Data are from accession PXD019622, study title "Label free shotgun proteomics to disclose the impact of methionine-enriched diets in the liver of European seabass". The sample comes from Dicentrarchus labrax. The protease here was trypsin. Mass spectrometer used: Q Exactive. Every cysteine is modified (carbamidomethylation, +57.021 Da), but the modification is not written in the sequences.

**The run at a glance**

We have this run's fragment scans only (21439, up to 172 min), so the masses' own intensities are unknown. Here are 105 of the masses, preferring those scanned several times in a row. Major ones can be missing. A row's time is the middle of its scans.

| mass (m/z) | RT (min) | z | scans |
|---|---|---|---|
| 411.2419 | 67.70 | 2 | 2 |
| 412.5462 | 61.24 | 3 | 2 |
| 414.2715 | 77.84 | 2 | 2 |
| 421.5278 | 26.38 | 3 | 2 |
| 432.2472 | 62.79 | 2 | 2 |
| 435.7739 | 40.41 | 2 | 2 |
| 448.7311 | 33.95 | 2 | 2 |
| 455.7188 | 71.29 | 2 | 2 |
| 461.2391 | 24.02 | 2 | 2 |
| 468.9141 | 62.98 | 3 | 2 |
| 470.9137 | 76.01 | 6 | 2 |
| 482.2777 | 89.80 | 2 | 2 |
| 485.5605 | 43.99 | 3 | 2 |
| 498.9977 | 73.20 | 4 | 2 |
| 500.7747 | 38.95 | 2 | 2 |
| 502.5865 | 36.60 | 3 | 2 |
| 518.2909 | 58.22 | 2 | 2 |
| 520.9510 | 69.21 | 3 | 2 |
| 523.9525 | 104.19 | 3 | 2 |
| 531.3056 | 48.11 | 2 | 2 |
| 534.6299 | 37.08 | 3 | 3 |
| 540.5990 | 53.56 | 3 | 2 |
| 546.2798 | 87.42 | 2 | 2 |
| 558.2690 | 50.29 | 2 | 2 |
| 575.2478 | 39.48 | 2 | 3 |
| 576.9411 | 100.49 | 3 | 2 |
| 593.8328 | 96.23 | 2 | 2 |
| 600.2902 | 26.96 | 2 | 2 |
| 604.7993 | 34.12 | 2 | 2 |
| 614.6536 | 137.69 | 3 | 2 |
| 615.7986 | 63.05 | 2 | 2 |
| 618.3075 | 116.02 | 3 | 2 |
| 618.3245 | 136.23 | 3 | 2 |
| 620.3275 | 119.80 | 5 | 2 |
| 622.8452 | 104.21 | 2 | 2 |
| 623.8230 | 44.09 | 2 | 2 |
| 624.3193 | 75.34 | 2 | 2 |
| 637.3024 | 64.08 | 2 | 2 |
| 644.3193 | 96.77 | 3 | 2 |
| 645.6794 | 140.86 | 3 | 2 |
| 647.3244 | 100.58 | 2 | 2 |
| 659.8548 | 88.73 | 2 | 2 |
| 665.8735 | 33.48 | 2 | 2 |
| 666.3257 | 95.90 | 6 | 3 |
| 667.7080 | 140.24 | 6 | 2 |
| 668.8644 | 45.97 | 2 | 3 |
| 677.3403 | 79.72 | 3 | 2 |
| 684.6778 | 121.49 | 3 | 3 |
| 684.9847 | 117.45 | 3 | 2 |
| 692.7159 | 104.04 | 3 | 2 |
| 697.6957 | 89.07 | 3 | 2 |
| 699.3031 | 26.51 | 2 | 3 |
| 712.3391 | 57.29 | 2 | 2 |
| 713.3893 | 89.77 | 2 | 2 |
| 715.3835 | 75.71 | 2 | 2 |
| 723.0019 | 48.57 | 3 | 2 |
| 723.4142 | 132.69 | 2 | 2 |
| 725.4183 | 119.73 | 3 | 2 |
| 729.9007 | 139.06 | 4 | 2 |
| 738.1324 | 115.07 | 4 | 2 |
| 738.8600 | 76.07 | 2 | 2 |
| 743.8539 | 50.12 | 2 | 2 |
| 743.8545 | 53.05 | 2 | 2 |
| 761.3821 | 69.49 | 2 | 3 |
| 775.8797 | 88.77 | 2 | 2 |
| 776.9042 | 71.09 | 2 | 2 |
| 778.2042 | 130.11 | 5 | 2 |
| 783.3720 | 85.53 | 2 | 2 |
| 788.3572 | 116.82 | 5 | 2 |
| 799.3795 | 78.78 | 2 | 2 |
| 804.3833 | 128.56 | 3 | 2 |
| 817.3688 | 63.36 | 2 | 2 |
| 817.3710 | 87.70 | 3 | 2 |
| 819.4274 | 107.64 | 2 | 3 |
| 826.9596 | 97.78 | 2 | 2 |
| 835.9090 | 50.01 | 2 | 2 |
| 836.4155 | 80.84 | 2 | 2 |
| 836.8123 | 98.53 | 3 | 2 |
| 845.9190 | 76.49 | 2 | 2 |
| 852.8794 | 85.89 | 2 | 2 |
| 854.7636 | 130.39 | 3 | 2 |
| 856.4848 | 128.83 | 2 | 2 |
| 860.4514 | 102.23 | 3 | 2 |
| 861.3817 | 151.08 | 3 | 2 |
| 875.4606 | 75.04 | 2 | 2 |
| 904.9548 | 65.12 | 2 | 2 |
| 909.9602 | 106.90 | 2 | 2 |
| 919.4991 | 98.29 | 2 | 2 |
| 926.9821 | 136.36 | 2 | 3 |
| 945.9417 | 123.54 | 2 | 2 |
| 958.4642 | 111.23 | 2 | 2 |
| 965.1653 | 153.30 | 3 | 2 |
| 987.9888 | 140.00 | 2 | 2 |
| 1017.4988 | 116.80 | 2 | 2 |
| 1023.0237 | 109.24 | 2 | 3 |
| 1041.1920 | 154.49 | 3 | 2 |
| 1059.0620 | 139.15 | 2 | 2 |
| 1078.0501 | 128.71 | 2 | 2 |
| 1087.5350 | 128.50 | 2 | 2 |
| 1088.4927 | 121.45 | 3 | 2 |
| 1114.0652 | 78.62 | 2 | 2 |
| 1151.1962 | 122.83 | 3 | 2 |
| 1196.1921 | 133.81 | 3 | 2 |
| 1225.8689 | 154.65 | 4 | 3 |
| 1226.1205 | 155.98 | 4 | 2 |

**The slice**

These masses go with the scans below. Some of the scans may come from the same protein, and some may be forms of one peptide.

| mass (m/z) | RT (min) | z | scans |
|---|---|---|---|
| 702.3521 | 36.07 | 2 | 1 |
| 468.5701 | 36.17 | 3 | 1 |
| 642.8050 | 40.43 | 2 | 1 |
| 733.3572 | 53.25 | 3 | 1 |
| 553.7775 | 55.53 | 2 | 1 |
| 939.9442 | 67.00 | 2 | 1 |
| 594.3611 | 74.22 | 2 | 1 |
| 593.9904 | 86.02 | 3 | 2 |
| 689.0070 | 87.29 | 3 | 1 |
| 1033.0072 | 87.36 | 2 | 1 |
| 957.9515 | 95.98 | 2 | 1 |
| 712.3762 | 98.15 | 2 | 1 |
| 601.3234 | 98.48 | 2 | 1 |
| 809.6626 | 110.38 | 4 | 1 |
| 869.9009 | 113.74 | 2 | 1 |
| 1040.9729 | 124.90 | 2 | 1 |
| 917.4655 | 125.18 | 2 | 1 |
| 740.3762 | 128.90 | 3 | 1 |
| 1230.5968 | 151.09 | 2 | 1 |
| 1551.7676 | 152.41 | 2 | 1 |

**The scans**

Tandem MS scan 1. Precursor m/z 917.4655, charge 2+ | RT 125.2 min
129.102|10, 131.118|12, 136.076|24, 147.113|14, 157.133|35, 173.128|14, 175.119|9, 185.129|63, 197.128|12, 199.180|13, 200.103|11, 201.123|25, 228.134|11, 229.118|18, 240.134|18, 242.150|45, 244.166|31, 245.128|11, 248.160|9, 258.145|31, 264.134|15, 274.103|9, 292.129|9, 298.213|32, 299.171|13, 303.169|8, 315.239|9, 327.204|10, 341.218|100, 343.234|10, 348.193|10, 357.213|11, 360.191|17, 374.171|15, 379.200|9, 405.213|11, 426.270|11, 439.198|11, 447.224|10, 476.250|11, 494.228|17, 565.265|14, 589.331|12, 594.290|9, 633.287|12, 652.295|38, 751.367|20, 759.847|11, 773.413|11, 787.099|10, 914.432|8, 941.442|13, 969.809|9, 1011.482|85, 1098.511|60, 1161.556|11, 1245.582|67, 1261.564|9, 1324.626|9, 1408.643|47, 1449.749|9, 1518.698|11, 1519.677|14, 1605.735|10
Fragment matches: 1011.48 -> y_9 | 1245.58 -> y_11 | 185.13 -> b_2 | 1098.51 -> y_10 | 1408.64 -> y_12 | 242.15 -> internal IQ | 652.30 -> y_6 | 157.13 -> a_2 | 298.21 -> b_3 | 258.15 -> internal VSA | 136.08 -> immonium Y | 751.37 -> y_7 | 240.13 -> internal VSA-H2O | 494.23 -> y_4 | 360.19 -> internal PYV | 264.13 -> internal QY-CO | 1519.68 -> y_13-NH3 | 147.11 -> y_1 | 565.27 -> y_5 | 589.33 -> b_5 | 633.29 -> internal PYVSAD | 439.20 -> internal QYF | 759.85 -> y_13-H2O(2+) | 426.27 -> b_4 | 405.21 -> internal IQY | 1518.70 -> y_13-H2O | 129.10 -> y_1-H2O | 447.22 -> internal SPYV | 292.13 -> internal QY | 274.10 -> internal SAD | 379.20 -> y_3 | 248.16 -> y_2 | 914.43 -> y_8
Interpretation: ALIQYFSPYVSADMTK
Confidence in the match: 0.90

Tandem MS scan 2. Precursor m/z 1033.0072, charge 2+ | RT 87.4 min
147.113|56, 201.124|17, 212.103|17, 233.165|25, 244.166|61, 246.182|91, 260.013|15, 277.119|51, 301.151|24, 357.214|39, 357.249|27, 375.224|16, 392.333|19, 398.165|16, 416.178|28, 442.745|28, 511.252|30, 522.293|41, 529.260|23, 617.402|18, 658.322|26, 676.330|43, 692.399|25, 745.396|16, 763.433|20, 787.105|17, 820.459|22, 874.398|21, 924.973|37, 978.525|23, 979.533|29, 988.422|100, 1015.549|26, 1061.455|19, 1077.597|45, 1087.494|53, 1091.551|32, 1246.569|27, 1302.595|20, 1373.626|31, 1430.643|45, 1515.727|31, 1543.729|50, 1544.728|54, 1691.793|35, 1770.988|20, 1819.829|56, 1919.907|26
Fragment matches: 988.42 -> b_8 | 246.18 -> y_2 | 1819.83 -> b_17 | 147.11 -> y_1 | 1544.73 -> b_15 isotope | 1087.49 -> b_9 | 277.12 -> internal FE | 1543.73 -> b_15 | 1077.60 -> y_11 | 1430.64 -> b_14 | 522.29 -> y_4 | 357.21 -> y_3-H2O | 924.97 -> y_17(2+) | 1373.63 -> b_13 | 1515.73 -> a_15 | 979.53 -> y_10 isotope | 692.40 -> y_6 | 978.53 -> y_10 | 820.46 -> y_8 | 1302.60 -> b_12 | 763.43 -> y_7 | 375.22 -> y_3
Interpretation: TDELREEDVGTGAGLFEVK
Confidence in the match: 0.99

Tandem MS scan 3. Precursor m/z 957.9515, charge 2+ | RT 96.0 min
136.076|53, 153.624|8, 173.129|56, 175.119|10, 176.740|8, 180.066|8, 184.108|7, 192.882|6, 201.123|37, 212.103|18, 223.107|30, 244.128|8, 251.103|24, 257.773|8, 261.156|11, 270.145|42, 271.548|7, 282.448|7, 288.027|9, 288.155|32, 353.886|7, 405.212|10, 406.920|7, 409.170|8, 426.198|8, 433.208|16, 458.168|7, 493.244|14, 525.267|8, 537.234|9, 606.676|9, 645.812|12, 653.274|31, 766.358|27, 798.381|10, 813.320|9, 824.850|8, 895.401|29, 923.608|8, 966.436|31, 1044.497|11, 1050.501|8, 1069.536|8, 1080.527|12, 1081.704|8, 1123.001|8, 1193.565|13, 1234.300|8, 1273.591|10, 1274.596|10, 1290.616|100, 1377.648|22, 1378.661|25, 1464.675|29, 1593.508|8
Fragment matches: 1290.62 -> y_11 | 173.13 -> a_2 | 136.08 -> immonium Y | 270.15 -> b_3-H2O | 201.12 -> b_2 | 288.16 -> b_3 | 653.27 -> y_5 | 966.44 -> y_8 | 223.11 -> internal SY-CO | 895.40 -> y_7 | 1464.68 -> y_13 | 766.36 -> y_6 | 1378.66 -> y_12 isotope | 251.10 -> internal SY | 1377.65 -> y_12 | 212.10 -> internal PN | 433.21 -> b_4-H2O | 493.24 -> y_4 | 1193.57 -> y_10 | 645.81 -> y_11(2+) | 261.16 -> y_2 | 1274.60 -> y_11-NH3 isotope | 1273.59 -> y_11-NH3 | 244.13 -> y_2-NH3 | 525.27 -> internal PNLAE | 184.11 -> internal PN-CO
Interpretation: SLSYSSPNLAELCTMNK
Confidence in the match: 0.99

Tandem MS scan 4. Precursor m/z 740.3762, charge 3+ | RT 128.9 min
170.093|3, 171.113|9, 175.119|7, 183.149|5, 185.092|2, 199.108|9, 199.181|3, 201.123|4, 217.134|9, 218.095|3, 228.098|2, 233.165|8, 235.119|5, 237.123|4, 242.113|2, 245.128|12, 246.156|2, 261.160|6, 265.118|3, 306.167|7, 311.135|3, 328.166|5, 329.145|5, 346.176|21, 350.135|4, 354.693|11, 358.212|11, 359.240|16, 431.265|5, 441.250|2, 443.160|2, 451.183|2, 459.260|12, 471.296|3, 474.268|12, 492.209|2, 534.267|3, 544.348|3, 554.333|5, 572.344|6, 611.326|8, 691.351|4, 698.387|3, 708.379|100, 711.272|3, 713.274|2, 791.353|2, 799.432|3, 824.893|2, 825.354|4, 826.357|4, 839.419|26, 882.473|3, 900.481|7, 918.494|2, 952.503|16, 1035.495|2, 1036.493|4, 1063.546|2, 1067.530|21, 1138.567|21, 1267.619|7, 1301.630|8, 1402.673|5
Fragment matches: 708.38 -> y_6 | 839.42 -> y_7 | 346.18 -> b_3 | 1138.57 -> y_10 | 1067.53 -> y_9 | 359.24 -> y_3 | 952.50 -> y_8 | 459.26 -> b_4 | 245.13 -> internal PF | 474.27 -> y_4 | 354.69 -> y_6(2+) | 358.21 -> internal PFL | 199.11 -> b_2 | 171.11 -> a_2 | 217.13 -> internal PF-CO | 1301.63 -> y_11 | 611.33 -> y_5 | 233.17 -> internal FL-CO | 306.17 -> y_5(2+) | 175.12 -> y_1 | 1267.62 -> b_12 | 900.48 -> b_9-H2O | 261.16 -> internal FL | 572.34 -> b_5 | 431.27 -> a_4 | 235.12 -> internal PH | 1402.67 -> y_12 | 328.17 -> b_3-H2O | 554.33 -> b_5-H2O | 691.35 -> y_6-NH3 | 237.12 -> internal TY-CO | 201.12 -> internal LS | 350.14 -> internal YAD | 799.43 -> b_8-H2O | 471.30 -> internal PFLL | 534.27 -> y_9(2+) | 544.35 -> a_5 | 265.12 -> internal TY | 698.39 -> b_7-H2O | 451.18 -> internal TYAD | 1063.55 -> b_10-H2O | 918.49 -> b_9 | 441.25 -> b_4-H2O | 246.16 -> y_2
Interpretation: TPFLLSGTTYADLMPHDLAR
Confidence in the match: 0.99

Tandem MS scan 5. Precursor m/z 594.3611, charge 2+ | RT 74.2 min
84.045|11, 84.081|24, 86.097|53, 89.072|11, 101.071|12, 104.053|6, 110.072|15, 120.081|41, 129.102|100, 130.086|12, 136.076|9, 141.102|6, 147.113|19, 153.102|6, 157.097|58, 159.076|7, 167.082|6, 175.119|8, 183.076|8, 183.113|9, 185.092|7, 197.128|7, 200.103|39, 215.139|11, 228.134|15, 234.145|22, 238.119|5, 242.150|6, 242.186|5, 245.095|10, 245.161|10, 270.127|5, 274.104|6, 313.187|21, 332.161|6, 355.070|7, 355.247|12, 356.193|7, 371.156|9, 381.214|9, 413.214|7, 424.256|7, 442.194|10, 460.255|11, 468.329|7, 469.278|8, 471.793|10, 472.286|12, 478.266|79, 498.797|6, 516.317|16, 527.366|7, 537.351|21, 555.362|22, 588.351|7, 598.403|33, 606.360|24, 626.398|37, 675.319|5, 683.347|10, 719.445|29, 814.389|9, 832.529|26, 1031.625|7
Fragment matches: 129.10 -> a_2 | 478.27 -> y_4 | 157.10 -> b_2 | 86.10 -> immonium L/I | 120.08 -> immonium F | 200.10 -> internal AQ | 719.45 -> y_6 | 832.53 -> y_7 | 606.36 -> y_5 | 84.08 -> immonium K-NH3 | 234.15 -> y_2 | 313.19 -> internal AQL | 147.11 -> y_1 | 516.32 -> y_9(2+) | 228.13 -> b_3 | 101.07 -> immonium Q | 130.09 -> y_1-NH3 | 472.29 -> y_8-NH3(2+) | 84.05 -> immonium Q-NH3 | 460.26 -> y_4-H2O | 471.79 -> y_8-H2O(2+) | 381.21 -> y_3 | 469.28 -> b_5 | 1031.63 -> y_9 | 588.35 -> y_5-H2O | 356.19 -> b_4 | 242.15 -> internal QL | 332.16 -> internal PFS | 242.19 -> internal LK
Interpretation: GVAQLLKPFSK
Confidence in the match: 0.99
Probable second peptide in the scan: RVVISAPSADAPM[+15.9949]FVMGVNHEK (4+), giving 355.25 -> b_3 | 413.21 -> y_3 | 468.33 -> b_4 | 555.36 -> b_5 | 626.40 -> b_6 | 683.35 -> y_6 | 814.39 -> y_7

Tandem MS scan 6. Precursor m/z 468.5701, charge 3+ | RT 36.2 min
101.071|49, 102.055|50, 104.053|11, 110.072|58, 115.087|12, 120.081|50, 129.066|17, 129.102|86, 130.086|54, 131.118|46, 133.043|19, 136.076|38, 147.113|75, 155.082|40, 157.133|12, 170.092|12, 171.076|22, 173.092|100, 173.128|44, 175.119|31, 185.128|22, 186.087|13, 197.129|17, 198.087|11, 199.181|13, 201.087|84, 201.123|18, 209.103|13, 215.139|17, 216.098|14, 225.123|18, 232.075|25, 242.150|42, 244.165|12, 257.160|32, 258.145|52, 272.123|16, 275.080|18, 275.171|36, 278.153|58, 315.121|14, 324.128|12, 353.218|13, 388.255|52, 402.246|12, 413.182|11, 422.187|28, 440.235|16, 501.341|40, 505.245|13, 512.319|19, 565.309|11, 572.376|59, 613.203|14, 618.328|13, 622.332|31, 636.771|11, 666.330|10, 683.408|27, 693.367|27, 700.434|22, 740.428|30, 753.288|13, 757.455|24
Fragment matches: 173.09 -> a_2 | 129.10 -> y_1-H2O | 201.09 -> b_2 | 147.11 -> y_1 | 572.38 -> y_5 | 130.09 -> y_1-NH3 | 388.26 -> y_3 | 258.15 -> y_2-NH3 | 102.06 -> immonium E | 101.07 -> immonium Q | 501.34 -> y_4 | 275.17 -> y_2 | 257.16 -> y_2-H2O | 740.43 -> y_7-NH3 | 683.41 -> y_6-NH3 | 757.46 -> y_7 | 700.43 -> y_6 | 133.04 -> immonium C(cam) | 272.12 -> b_3
Interpretation: AEACNTGQALLQK
Confidence in the match: 0.99

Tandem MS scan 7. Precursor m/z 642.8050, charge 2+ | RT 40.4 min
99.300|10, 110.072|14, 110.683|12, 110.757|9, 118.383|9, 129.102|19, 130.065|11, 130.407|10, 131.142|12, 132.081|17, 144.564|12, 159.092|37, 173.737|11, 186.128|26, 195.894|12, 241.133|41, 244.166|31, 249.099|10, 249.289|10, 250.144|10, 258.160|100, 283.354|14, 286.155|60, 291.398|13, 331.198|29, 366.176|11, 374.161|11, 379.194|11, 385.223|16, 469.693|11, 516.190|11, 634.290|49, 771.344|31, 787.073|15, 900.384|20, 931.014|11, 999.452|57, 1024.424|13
Fragment matches: 258.16 -> a_2 | 286.16 -> b_2 | 999.45 -> y_9 | 634.29 -> y_6 | 159.09 -> immonium W | 771.34 -> y_7 | 244.17 -> y_2 | 331.20 -> y_3 | 900.38 -> y_8 | 129.10 -> y_1-H2O | 385.22 -> b_3 | 110.07 -> immonium H | 366.18 -> internal VEH
Interpretation: WVVEHMGDSPK
Confidence in the match: 0.99

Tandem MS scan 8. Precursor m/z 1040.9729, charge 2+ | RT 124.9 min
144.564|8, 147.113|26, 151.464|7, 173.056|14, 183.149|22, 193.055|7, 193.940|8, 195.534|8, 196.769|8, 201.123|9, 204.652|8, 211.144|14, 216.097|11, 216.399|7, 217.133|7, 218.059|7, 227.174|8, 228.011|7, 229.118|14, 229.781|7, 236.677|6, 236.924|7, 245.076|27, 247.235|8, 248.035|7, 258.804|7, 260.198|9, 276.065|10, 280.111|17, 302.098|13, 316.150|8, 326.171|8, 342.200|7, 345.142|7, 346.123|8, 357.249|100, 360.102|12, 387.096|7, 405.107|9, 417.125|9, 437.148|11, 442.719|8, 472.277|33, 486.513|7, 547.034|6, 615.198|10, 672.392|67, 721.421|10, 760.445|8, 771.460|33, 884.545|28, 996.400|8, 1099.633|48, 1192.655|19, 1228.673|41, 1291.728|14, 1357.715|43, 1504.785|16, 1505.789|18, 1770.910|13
Fragment matches: 357.25 -> y_3 | 672.39 -> y_6 | 1099.63 -> y_10 | 1357.72 -> y_12 | 1228.67 -> y_11 | 472.28 -> y_4 | 771.46 -> y_7 | 884.55 -> y_8 | 245.08 -> internal DE | 147.11 -> y_1 | 183.15 -> internal PI-CO | 1505.79 -> y_13 isotope | 1504.79 -> y_13 | 173.06 -> b_2 | 211.14 -> internal PI | 229.12 -> internal LD | 302.10 -> b_3 | 360.10 -> internal DED | 437.15 -> internal CFE | 216.10 -> internal SQ | 276.07 -> internal DC | 417.13 -> b_4 | 201.12 -> internal SL | 405.11 -> internal EDC | 260.20 -> y_2 | 346.12 -> internal EES | 316.15 -> internal SLD | 326.17 -> internal LDP | 345.14 -> internal ESQ | 387.10 -> internal EDC-H2O
Interpretation: GDEDCFEESQLVSLDPIK
Confidence in the match: 0.99

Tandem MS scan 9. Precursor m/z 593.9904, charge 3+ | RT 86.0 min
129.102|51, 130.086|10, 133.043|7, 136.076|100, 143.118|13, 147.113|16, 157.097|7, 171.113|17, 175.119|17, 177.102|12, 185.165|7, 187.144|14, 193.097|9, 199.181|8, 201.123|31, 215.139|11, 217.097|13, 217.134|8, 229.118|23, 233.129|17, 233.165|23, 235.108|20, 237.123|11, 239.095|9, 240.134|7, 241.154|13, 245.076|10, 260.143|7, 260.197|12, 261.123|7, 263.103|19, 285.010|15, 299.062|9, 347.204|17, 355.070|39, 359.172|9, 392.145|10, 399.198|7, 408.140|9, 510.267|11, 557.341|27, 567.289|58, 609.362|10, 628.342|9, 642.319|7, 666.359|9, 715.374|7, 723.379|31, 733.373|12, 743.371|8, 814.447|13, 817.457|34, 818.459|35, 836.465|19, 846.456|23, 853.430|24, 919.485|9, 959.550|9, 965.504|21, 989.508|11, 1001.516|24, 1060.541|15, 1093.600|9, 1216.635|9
Fragment matches: 136.08 -> immonium Y | 129.10 -> y_1-H2O | 201.12 -> a_2 | 853.43 -> y_7 | 229.12 -> b_2 | 147.11 -> y_1 | 814.45 -> b_8 | 260.20 -> y_2 | 130.09 -> y_1-NH3 | 609.36 -> y_5 | 359.17 -> internal PGGF
Interpretation: VEKVPGGFIEDSYVLK
Confidence in the match: 0.90

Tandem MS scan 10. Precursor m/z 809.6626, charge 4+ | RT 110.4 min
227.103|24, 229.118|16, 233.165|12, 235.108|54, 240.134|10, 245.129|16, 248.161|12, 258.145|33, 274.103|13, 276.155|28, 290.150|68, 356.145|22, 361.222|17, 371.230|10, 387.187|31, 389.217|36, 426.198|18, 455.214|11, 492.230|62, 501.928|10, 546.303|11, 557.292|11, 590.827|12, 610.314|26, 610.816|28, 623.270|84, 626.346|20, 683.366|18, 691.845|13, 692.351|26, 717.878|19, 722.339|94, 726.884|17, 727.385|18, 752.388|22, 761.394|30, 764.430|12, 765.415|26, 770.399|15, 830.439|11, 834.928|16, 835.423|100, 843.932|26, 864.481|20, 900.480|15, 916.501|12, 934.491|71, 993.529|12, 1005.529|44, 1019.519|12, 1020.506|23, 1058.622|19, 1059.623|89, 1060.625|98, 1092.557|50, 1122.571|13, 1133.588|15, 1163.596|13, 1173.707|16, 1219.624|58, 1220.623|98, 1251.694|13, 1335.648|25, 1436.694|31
Fragment matches: 835.42 -> y_7 | 1220.62 -> y_12 | 722.34 -> y_6 | 623.27 -> y_5 | 934.49 -> y_8 | 290.15 -> b_3 | 492.23 -> y_4 | 235.11 -> internal SF | 1092.56 -> y_10 | 1005.53 -> y_9 | 389.22 -> b_4 | 258.15 -> y_2-H2O | 1436.69 -> y_14 | 387.19 -> y_3-H2O | 761.39 -> b_16-H2O(2+) | 610.82 -> y_12(2+) | 276.16 -> y_2 | 843.93 -> b_17(2+) | 1335.65 -> y_13 | 626.35 -> b_13(2+) | 717.88 -> b_15-H2O(2+) | 683.37 -> b_14(2+) | 727.39 -> b_15(2+) isotope | 726.88 -> b_15(2+) | 361.22 -> a_4 | 834.93 -> b_17-H2O(2+) | 770.40 -> b_16(2+) | 900.48 -> b_18(2+) | 1163.60 -> y_11 | 1251.69 -> b_13 | 274.10 -> internal TDG | 590.83 -> b_12(2+) | 546.30 -> b_11-H2O(2+) | 371.23 -> internal SAVL
Interpretation: AAFVKPHGTVTAANSSFLTDGASAVLVMSEEK
Confidence in the match: 0.99

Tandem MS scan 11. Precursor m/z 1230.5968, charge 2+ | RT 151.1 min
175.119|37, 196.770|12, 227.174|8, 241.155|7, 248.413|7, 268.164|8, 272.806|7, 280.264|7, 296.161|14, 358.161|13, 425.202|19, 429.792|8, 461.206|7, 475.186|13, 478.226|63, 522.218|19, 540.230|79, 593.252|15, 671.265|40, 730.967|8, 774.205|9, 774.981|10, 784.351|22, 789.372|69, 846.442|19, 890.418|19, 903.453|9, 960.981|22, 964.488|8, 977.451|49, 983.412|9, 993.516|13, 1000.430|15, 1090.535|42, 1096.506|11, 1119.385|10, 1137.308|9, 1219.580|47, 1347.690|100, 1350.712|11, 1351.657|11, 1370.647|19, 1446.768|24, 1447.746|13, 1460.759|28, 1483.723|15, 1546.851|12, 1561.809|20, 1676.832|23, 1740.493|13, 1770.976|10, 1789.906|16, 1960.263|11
Fragment matches: 540.23 -> b_5 | 789.37 -> y_7 | 478.23 -> y_4 | 977.45 -> y_9 | 1219.58 -> y_11 | 1090.54 -> y_10 | 671.27 -> b_6 | 175.12 -> y_1 | 1460.76 -> y_13 | 1676.83 -> y_15 | 960.98 -> y_17(2+) | 784.35 -> b_7 | 1561.81 -> y_14 | 425.20 -> b_4 | 1370.65 -> b_12 | 890.42 -> y_8 | 522.22 -> b_5-H2O | 1789.91 -> y_16 | 1483.72 -> b_13 | 593.25 -> y_5 | 1000.43 -> b_9 | 296.16 -> b_3 | 475.19 -> internal DMLD | 358.16 -> internal LED | 983.41 -> b_9-NH3 | 268.16 -> a_3 | 461.21 -> internal MLDT
Interpretation: [-17.0265]-QALEDMLDTLKEISTPVDTSDR
Confidence in the match: 0.99

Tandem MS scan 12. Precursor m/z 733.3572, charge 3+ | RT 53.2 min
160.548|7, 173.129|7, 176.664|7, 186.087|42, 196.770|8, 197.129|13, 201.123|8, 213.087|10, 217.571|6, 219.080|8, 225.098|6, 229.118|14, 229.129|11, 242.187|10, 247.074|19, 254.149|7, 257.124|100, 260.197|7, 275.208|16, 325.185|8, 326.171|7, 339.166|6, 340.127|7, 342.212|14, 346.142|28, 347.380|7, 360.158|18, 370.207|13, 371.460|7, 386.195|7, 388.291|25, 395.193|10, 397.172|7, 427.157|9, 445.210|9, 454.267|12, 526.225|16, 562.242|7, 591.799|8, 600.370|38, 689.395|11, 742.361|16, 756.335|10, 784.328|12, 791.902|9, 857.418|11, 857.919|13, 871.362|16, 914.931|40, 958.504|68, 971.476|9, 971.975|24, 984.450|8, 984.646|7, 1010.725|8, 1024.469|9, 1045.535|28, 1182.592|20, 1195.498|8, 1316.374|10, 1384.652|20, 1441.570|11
Fragment matches: 257.12 -> b_3 | 958.50 -> y_8 | 186.09 -> internal GQ | 914.93 -> y_16(2+) | 600.37 -> y_5 | 1045.54 -> y_9 | 346.14 -> internal DMV | 388.29 -> y_3 | 1384.65 -> y_12 | 1182.59 -> y_10 | 247.07 -> internal DM | 360.16 -> internal IDM | 275.21 -> y_2 | 742.36 -> y_13(2+) | 342.21 -> a_4 | 229.12 -> internal ID | 857.92 -> y_15(2+) isotope | 370.21 -> b_4 | 454.27 -> internal PDLK | 857.42 -> y_15(2+) | 229.13 -> a_3 | 213.09 -> internal PD | 242.19 -> internal LK | 971.48 -> y_17(2+) | 427.16 -> internal SDHS | 791.90 -> y_14(2+) | 445.21 -> internal DMVV | 219.08 -> internal DM-CO | 591.80 -> y_10(2+) | 201.12 -> internal ID-CO | 326.17 -> internal PDL | 340.13 -> internal SDH | 225.10 -> internal HS
Interpretation: AGQIDMVVSDHSPCTPDLKK
Confidence in the match: 0.99

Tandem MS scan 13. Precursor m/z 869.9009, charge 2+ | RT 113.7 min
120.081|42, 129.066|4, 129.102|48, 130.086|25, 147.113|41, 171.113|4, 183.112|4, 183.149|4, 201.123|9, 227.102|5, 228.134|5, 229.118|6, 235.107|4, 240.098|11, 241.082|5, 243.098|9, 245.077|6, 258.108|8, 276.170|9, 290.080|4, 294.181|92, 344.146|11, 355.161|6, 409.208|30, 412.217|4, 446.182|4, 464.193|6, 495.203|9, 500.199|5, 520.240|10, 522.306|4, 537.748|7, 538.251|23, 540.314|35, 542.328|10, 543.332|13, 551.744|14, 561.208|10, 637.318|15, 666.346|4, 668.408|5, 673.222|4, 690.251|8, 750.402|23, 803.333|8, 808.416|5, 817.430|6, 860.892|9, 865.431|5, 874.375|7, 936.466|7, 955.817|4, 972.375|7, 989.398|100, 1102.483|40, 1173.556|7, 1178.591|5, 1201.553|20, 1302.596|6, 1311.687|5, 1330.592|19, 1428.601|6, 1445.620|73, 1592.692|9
Fragment matches: 989.40 -> b_8 | 294.18 -> y_2 | 1445.62 -> b_12 | 129.10 -> y_1-H2O | 120.08 -> immonium F | 147.11 -> y_1 | 1102.48 -> b_9 | 409.21 -> y_3 | 130.09 -> y_1-NH3 | 538.25 -> y_4 | 750.40 -> y_6 | 1201.55 -> b_10 | 1330.59 -> b_11 | 637.32 -> y_5 | 551.74 -> b_9(2+) | 344.15 -> internal VED | 520.24 -> y_4-H2O | 561.21 -> b_4 | 1592.69 -> b_13 | 495.20 -> b_8(2+) | 201.12 -> internal DL-CO | 276.17 -> y_2-H2O | 860.89 -> p-H2O(2+) | 803.33 -> b_6 | 690.25 -> b_5 | 936.47 -> y_8 | 874.38 -> b_7 | 1173.56 -> a_10 | 972.38 -> b_8-NH3 | 1428.60 -> b_12-NH3 | 229.12 -> internal DL | 245.08 -> internal DE | 1302.60 -> a_11 | 1178.59 -> y_10 | 865.43 -> y_7 | 290.08 -> b_2 | 673.22 -> b_5-NH3 | 446.18 -> b_3
Interpretation: CERDELADLVEDFK
Confidence in the match: 0.99

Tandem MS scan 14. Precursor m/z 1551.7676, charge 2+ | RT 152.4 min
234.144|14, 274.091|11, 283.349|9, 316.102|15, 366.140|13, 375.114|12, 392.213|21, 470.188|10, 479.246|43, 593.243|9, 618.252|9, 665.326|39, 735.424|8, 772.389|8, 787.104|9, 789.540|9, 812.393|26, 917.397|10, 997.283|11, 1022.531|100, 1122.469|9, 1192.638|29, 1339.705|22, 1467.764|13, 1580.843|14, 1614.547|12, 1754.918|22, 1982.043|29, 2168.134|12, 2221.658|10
Fragment matches: 1022.53 -> y_9 | 479.25 -> y_5 | 665.33 -> y_6 | 1982.04 -> y_19 | 1192.64 -> y_11 | 812.39 -> y_7 | 1754.92 -> y_16 | 1339.71 -> y_12 | 392.21 -> y_4 | 1580.84 -> y_14 | 234.14 -> y_2 | 1467.76 -> y_13 | 375.11 -> internal DSGD | 2168.13 -> y_20 | 470.19 -> b_5-H2O | 917.40 -> b_9-H2O
Interpretation: LDSGDFTQAWGGISSLQFGLPLFWSSASK
Confidence in the match: 0.90

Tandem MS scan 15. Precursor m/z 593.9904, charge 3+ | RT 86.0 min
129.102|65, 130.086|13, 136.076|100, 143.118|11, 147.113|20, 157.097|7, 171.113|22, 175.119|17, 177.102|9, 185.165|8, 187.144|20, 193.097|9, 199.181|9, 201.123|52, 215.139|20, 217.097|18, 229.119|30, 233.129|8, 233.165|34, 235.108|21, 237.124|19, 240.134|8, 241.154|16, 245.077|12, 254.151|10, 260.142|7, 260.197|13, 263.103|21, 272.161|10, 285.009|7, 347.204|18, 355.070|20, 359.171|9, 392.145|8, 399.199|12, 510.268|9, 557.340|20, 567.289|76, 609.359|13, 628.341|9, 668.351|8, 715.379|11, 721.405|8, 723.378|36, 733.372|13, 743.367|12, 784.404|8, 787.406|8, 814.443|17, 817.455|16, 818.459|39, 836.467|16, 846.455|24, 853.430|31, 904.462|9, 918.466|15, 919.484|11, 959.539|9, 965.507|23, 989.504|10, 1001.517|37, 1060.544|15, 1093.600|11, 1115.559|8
The same precursor as scan 9 and at about the same time. Shared peaks include that scan's b_2, b_8, y_1, y_2, y_5 and y_7.
Fragment matches: 136.08 -> immonium Y | 129.10 -> y_1-H2O | 201.12 -> a_2 | 853.43 -> y_7 | 229.12 -> b_2 | 147.11 -> y_1 | 814.44 -> b_8 | 260.20 -> y_2 | 609.36 -> y_5 | 130.09 -> y_1-NH3 | 254.15 -> internal VPG | 359.17 -> internal PGGF
Interpretation: VEKVPGGFIEDSYVLK
Confidence in the match: 0.90

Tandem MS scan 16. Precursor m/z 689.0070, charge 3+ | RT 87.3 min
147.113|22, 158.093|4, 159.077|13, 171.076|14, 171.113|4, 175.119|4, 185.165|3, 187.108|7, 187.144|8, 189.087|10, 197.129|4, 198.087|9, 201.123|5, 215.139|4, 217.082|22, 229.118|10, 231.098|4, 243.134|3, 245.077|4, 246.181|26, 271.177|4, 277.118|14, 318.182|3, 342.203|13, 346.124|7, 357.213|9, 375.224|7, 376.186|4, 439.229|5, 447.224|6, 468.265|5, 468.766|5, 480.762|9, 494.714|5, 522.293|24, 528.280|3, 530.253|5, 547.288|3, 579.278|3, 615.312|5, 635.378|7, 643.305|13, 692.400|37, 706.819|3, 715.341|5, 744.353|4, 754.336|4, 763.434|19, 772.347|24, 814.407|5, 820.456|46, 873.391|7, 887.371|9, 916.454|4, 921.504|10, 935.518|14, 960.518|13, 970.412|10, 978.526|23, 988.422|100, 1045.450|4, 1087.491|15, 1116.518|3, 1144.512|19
The same neutral mass as scan 2, in a different charge state and at about the same time. The peaks in common include that scan's y_1, y_2, y_3, y_4, y_6, y_7, y_8 and y_10.
Fragment matches: 988.42 -> b_8 | 820.46 -> y_8 | 692.40 -> y_6 | 246.18 -> y_2 | 522.29 -> y_4 | 978.53 -> y_10 | 217.08 -> b_2 | 147.11 -> y_1 | 1144.51 -> b_10 | 763.43 -> y_7 | 1087.49 -> b_9 | 277.12 -> internal FE | 960.52 -> y_10-H2O | 159.08 -> internal GT | 229.12 -> internal EV | 970.41 -> b_8-H2O | 921.50 -> y_9 | 189.09 -> a_2 | 357.21 -> y_3-H2O | 480.76 -> y_10-H2O(2+) | 375.22 -> y_3 | 873.39 -> b_7 | 346.12 -> b_3 | 635.38 -> y_5 | 447.22 -> internal GLFE | 615.31 -> b_5 | 494.71 -> b_8(2+) | 201.12 -> internal EV-CO | 376.19 -> internal FEV | 171.11 -> internal GL | 215.14 -> internal EL-CO | 916.45 -> y_17-NH3(2+) | 245.08 -> internal DE | 744.35 -> b_6 | 318.18 -> internal GLF | 1116.52 -> a_10 | 243.13 -> internal EL | 706.82 -> b_14-H2O(2+) | 528.28 -> internal ELRE
Interpretation: TDELREEDVGTGAGLFEVK
Confidence in the match: 0.99

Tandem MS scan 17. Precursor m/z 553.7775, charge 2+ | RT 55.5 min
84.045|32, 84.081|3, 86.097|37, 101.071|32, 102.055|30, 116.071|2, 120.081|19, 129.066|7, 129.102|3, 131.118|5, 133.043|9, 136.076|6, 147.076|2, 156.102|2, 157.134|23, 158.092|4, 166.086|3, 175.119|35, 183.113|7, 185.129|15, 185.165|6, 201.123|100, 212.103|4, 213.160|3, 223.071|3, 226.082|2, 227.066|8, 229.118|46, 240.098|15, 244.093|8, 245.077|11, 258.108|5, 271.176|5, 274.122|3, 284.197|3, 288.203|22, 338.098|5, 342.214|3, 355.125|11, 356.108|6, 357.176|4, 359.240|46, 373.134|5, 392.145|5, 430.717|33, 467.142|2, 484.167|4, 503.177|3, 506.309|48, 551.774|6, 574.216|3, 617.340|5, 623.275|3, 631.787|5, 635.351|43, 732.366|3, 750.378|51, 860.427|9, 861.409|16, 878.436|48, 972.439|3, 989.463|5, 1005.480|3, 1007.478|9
Fragment matches: 201.12 -> a_2 | 750.38 -> y_6 | 506.31 -> y_4 | 878.44 -> y_7 | 359.24 -> y_3 | 229.12 -> b_2 | 635.35 -> y_5 | 86.10 -> immonium L/I | 175.12 -> y_1 | 430.72 -> y_7-H2O(2+) | 101.07 -> immonium Q | 84.05 -> immonium E-H2O | 102.06 -> immonium E | 157.13 -> internal AL-CO | 288.20 -> y_2 | 120.08 -> immonium F | 861.41 -> y_7-NH3 | 240.10 -> internal EQ-H2O | 185.13 -> internal AL | 245.08 -> internal DE | 355.13 -> internal EQD-H2O | 1007.48 -> y_8 | 860.43 -> y_7-H2O | 227.07 -> internal DE-H2O | 244.09 -> internal QD | 271.18 -> y_2-NH3 | 617.34 -> y_5-H2O | 989.46 -> y_8-H2O | 392.15 -> internal DEF | 258.11 -> internal EQ | 373.13 -> internal EQD | 357.18 -> b_3 | 158.09 -> y_1-NH3 | 342.21 -> y_3-NH3 | 732.37 -> y_6-H2O
Interpretation: VEQDEFALR
Confidence in the match: 0.99

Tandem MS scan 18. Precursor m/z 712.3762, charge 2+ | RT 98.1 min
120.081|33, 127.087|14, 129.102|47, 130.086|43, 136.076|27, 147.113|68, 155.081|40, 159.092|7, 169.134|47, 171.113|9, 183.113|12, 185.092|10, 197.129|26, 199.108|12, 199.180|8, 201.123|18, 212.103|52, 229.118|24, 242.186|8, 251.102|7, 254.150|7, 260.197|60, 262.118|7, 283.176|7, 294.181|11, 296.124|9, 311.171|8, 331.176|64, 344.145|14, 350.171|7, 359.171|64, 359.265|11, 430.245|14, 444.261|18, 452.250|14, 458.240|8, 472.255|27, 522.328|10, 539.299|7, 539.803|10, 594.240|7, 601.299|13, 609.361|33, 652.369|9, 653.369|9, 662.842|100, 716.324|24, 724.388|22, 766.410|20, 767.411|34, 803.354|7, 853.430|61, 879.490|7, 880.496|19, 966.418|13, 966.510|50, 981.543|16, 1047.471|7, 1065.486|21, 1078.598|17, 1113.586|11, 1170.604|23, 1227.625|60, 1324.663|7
Compared with scan 9, this peptide measures about 356.21 Da lighter. Recurring here: that scan's y_1, y_2, y_5 and y_7. Moved by the same mass: that scan's b_8 to 458.24 (b_5 here).
Fragment matches: 662.84 -> y_12(2+) | 147.11 -> y_1 | 359.17 -> internal PGGF | 853.43 -> y_7 | 260.20 -> y_2 | 1227.63 -> y_11 | 212.10 -> internal PGG | 966.51 -> y_8 | 169.13 -> a_2 | 129.10 -> y_1-H2O | 130.09 -> y_1-NH3 | 155.08 -> internal PG | 120.08 -> immonium F | 609.36 -> y_5 | 136.08 -> immonium Y | 472.26 -> internal PGGFI | 197.13 -> b_2 | 1170.60 -> y_10 | 724.39 -> y_6 | 1065.49 -> b_10 | 430.25 -> a_5 | 127.09 -> internal PG-CO | 601.30 -> internal PGGFIE | 359.27 -> y_3 | 1113.59 -> y_9 | 522.33 -> y_4 | 311.17 -> b_4 | 242.19 -> y_2-H2O | 458.24 -> b_5 | 262.12 -> internal GGF | 350.17 -> internal SYV | 251.10 -> internal SY | 254.15 -> b_3 | 1047.47 -> b_10-H2O | 283.18 -> a_4
Interpretation: VPGGFIEDSYVLK
Confidence in the match: 0.99

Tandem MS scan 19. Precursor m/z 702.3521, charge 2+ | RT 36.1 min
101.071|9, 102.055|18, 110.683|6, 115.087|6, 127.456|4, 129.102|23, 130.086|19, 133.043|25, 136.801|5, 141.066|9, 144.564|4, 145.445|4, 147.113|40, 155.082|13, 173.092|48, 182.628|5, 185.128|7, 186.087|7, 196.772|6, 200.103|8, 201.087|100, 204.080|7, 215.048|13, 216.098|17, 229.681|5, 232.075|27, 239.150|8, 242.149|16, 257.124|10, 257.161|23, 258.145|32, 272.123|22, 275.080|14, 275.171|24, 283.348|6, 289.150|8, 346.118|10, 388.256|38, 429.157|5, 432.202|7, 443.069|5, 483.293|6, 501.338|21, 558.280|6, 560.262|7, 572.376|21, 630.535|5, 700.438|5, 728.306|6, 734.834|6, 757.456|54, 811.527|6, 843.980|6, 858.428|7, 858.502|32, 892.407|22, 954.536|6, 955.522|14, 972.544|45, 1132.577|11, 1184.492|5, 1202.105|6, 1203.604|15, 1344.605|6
Same neutral mass as scan 6, at another charge and at about the same time. The peaks in common include scan 6's b_3, y_1, y_2, y_3, y_4, y_5, y_6 and y_7.
Fragment matches: 201.09 -> b_2 | 757.46 -> y_7 | 173.09 -> a_2 | 972.54 -> y_9 | 147.11 -> y_1 | 388.26 -> y_3 | 858.50 -> y_8 | 258.15 -> y_2-NH3 | 232.08 -> internal AC | 133.04 -> immonium C(cam) | 275.17 -> y_2 | 257.16 -> y_2-H2O | 129.10 -> y_1-H2O | 272.12 -> b_3 | 572.38 -> y_5 | 501.34 -> y_4 | 130.09 -> y_1-NH3 | 102.06 -> immonium E | 216.10 -> internal NT | 242.15 -> internal LQ | 1203.60 -> y_11 | 275.08 -> internal CN | 955.52 -> y_9-NH3 | 1132.58 -> y_10 | 257.12 -> internal GQA | 346.12 -> internal ACN | 101.07 -> immonium Q | 200.10 -> internal QA | 204.08 -> internal AC-CO | 186.09 -> internal GQ | 185.13 -> internal AL | 954.54 -> y_9-H2O | 558.28 -> y_10-NH3(2+) | 700.44 -> y_6
Interpretation: AEACNTGQALLQK
Confidence in the match: 0.99

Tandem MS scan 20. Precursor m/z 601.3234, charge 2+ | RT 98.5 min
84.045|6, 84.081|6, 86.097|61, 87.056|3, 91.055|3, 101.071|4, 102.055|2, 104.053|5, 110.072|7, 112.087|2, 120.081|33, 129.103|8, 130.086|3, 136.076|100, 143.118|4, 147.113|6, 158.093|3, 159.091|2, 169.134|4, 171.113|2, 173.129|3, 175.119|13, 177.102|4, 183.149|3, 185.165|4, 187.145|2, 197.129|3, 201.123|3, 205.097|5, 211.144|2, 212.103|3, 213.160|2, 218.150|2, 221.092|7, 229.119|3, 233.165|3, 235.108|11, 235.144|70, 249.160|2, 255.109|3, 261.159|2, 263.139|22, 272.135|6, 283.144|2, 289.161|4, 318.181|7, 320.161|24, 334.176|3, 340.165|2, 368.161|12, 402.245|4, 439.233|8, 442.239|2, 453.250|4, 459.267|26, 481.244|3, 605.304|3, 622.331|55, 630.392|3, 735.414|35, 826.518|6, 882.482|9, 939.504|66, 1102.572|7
Fragment matches: no ion series assigned
Interpretation: no peptide assigned

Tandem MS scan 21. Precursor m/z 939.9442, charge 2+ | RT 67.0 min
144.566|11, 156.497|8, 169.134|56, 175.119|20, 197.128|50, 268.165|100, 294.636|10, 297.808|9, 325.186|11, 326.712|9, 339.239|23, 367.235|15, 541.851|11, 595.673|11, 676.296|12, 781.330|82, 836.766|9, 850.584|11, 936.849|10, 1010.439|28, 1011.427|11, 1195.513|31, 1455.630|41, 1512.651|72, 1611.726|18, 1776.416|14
Fragment matches: 268.17 -> b_3 | 781.33 -> y_6 | 1512.65 -> y_13 | 169.13 -> a_2 | 197.13 -> b_2 | 1455.63 -> y_12 | 1195.51 -> y_10 | 1010.44 -> y_8 | 339.24 -> a_4 | 175.12 -> y_1 | 1611.73 -> y_14 | 367.24 -> b_4 | 325.19 -> internal AVGP
Interpretation: PVAVGPYGQTQPSCFDR
Confidence in the match: 0.99

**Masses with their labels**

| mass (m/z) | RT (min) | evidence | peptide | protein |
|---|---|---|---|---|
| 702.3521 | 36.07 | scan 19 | AEACNTGQALLQK | DEP domain-containing protein (A0A8C4DD34) |
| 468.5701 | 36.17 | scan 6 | AEACNTGQALLQK | DEP domain-containing protein (A0A8C4DD34) |
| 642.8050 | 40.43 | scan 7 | WVVEHMGDSPK | DEP domain-containing protein (A0A8C4DD34) |
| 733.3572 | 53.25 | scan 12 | AGQIDMVVSDHSPCTPDLKK | allantoinase (A0A8P4GI96) |
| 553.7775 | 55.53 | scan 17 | VEQDEFALR | hadhb |
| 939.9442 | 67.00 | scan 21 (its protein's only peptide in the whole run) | PVAVGPYGQTQPSCFDR | romo1 (rests on one peptide) |
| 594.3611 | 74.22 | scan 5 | GVAQLLKPFSK | DEP domain-containing protein (A0A8C4DD34) |
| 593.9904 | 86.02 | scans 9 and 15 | VEKVPGGFIEDSYVLK | cct3 |
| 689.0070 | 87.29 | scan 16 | TDELREEDVGTGAGLFEVK | cct3 |
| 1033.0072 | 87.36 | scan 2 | TDELREEDVGTGAGLFEVK | cct3 |
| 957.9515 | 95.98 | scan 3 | SLSYSSPNLAELCTMNK | Zgc:136858 (A0A8P4K9H6) |
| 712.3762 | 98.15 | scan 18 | VPGGFIEDSYVLK | cct3 |
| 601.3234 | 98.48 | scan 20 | unknown | - |
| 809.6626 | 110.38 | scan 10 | AAFVKPHGTVTAANSSFLTDGASAVLVMSEEK | hadhb |
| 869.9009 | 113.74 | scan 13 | CERDELADLVEDFK | DEP domain-containing protein (A0A8C4DD34) |
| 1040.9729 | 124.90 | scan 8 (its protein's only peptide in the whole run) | GDEDCFEESQLVSLDPIK | PNPO (rests on one peptide) |
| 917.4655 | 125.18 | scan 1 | ALIQYFSPYVSADMTK | gps1 |
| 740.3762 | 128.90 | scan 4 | TPFLLSGTTYADLMPHDLAR | hadhb |
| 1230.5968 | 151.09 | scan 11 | [-17.0265]-QALEDMLDTLKEISTPVDTSDR | cct3 |
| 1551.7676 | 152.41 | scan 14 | LDSGDFTQAWGGISSLQFGLPLFWSSASK | allantoinase (A0A8P4GI96) |

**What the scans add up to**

- Scans 2, 9, 11, 15, 16 and 18: 4 peptides of T-complex protein 1 subunit gamma (cct3, A0A8P4GF24). These scans cover residues 127-148, 200-215 and 334-352 of its 540 residues.
- Scans 4, 10 and 17: 3 peptides of Trifunctional enzyme subunit beta, mitochondrial (hadhb, A0A8C4DLP6). These scans cover residues 65-84, 242-250 and 297-328 of its 477 residues.
- Scans 5, 6, 7, 13 and 19: 4 peptides of DEP domain-containing protein (zgc:152951, A0A8C4DD34). These scans cover residues 124-137, 174-186, 357-367 and 455-465 of its 493 residues.
- Scans 12 and 14: 2 peptides of allantoinase (zgc:103559, A0A8P4GI96). These scans cover residues 305-353 of its 452 residues.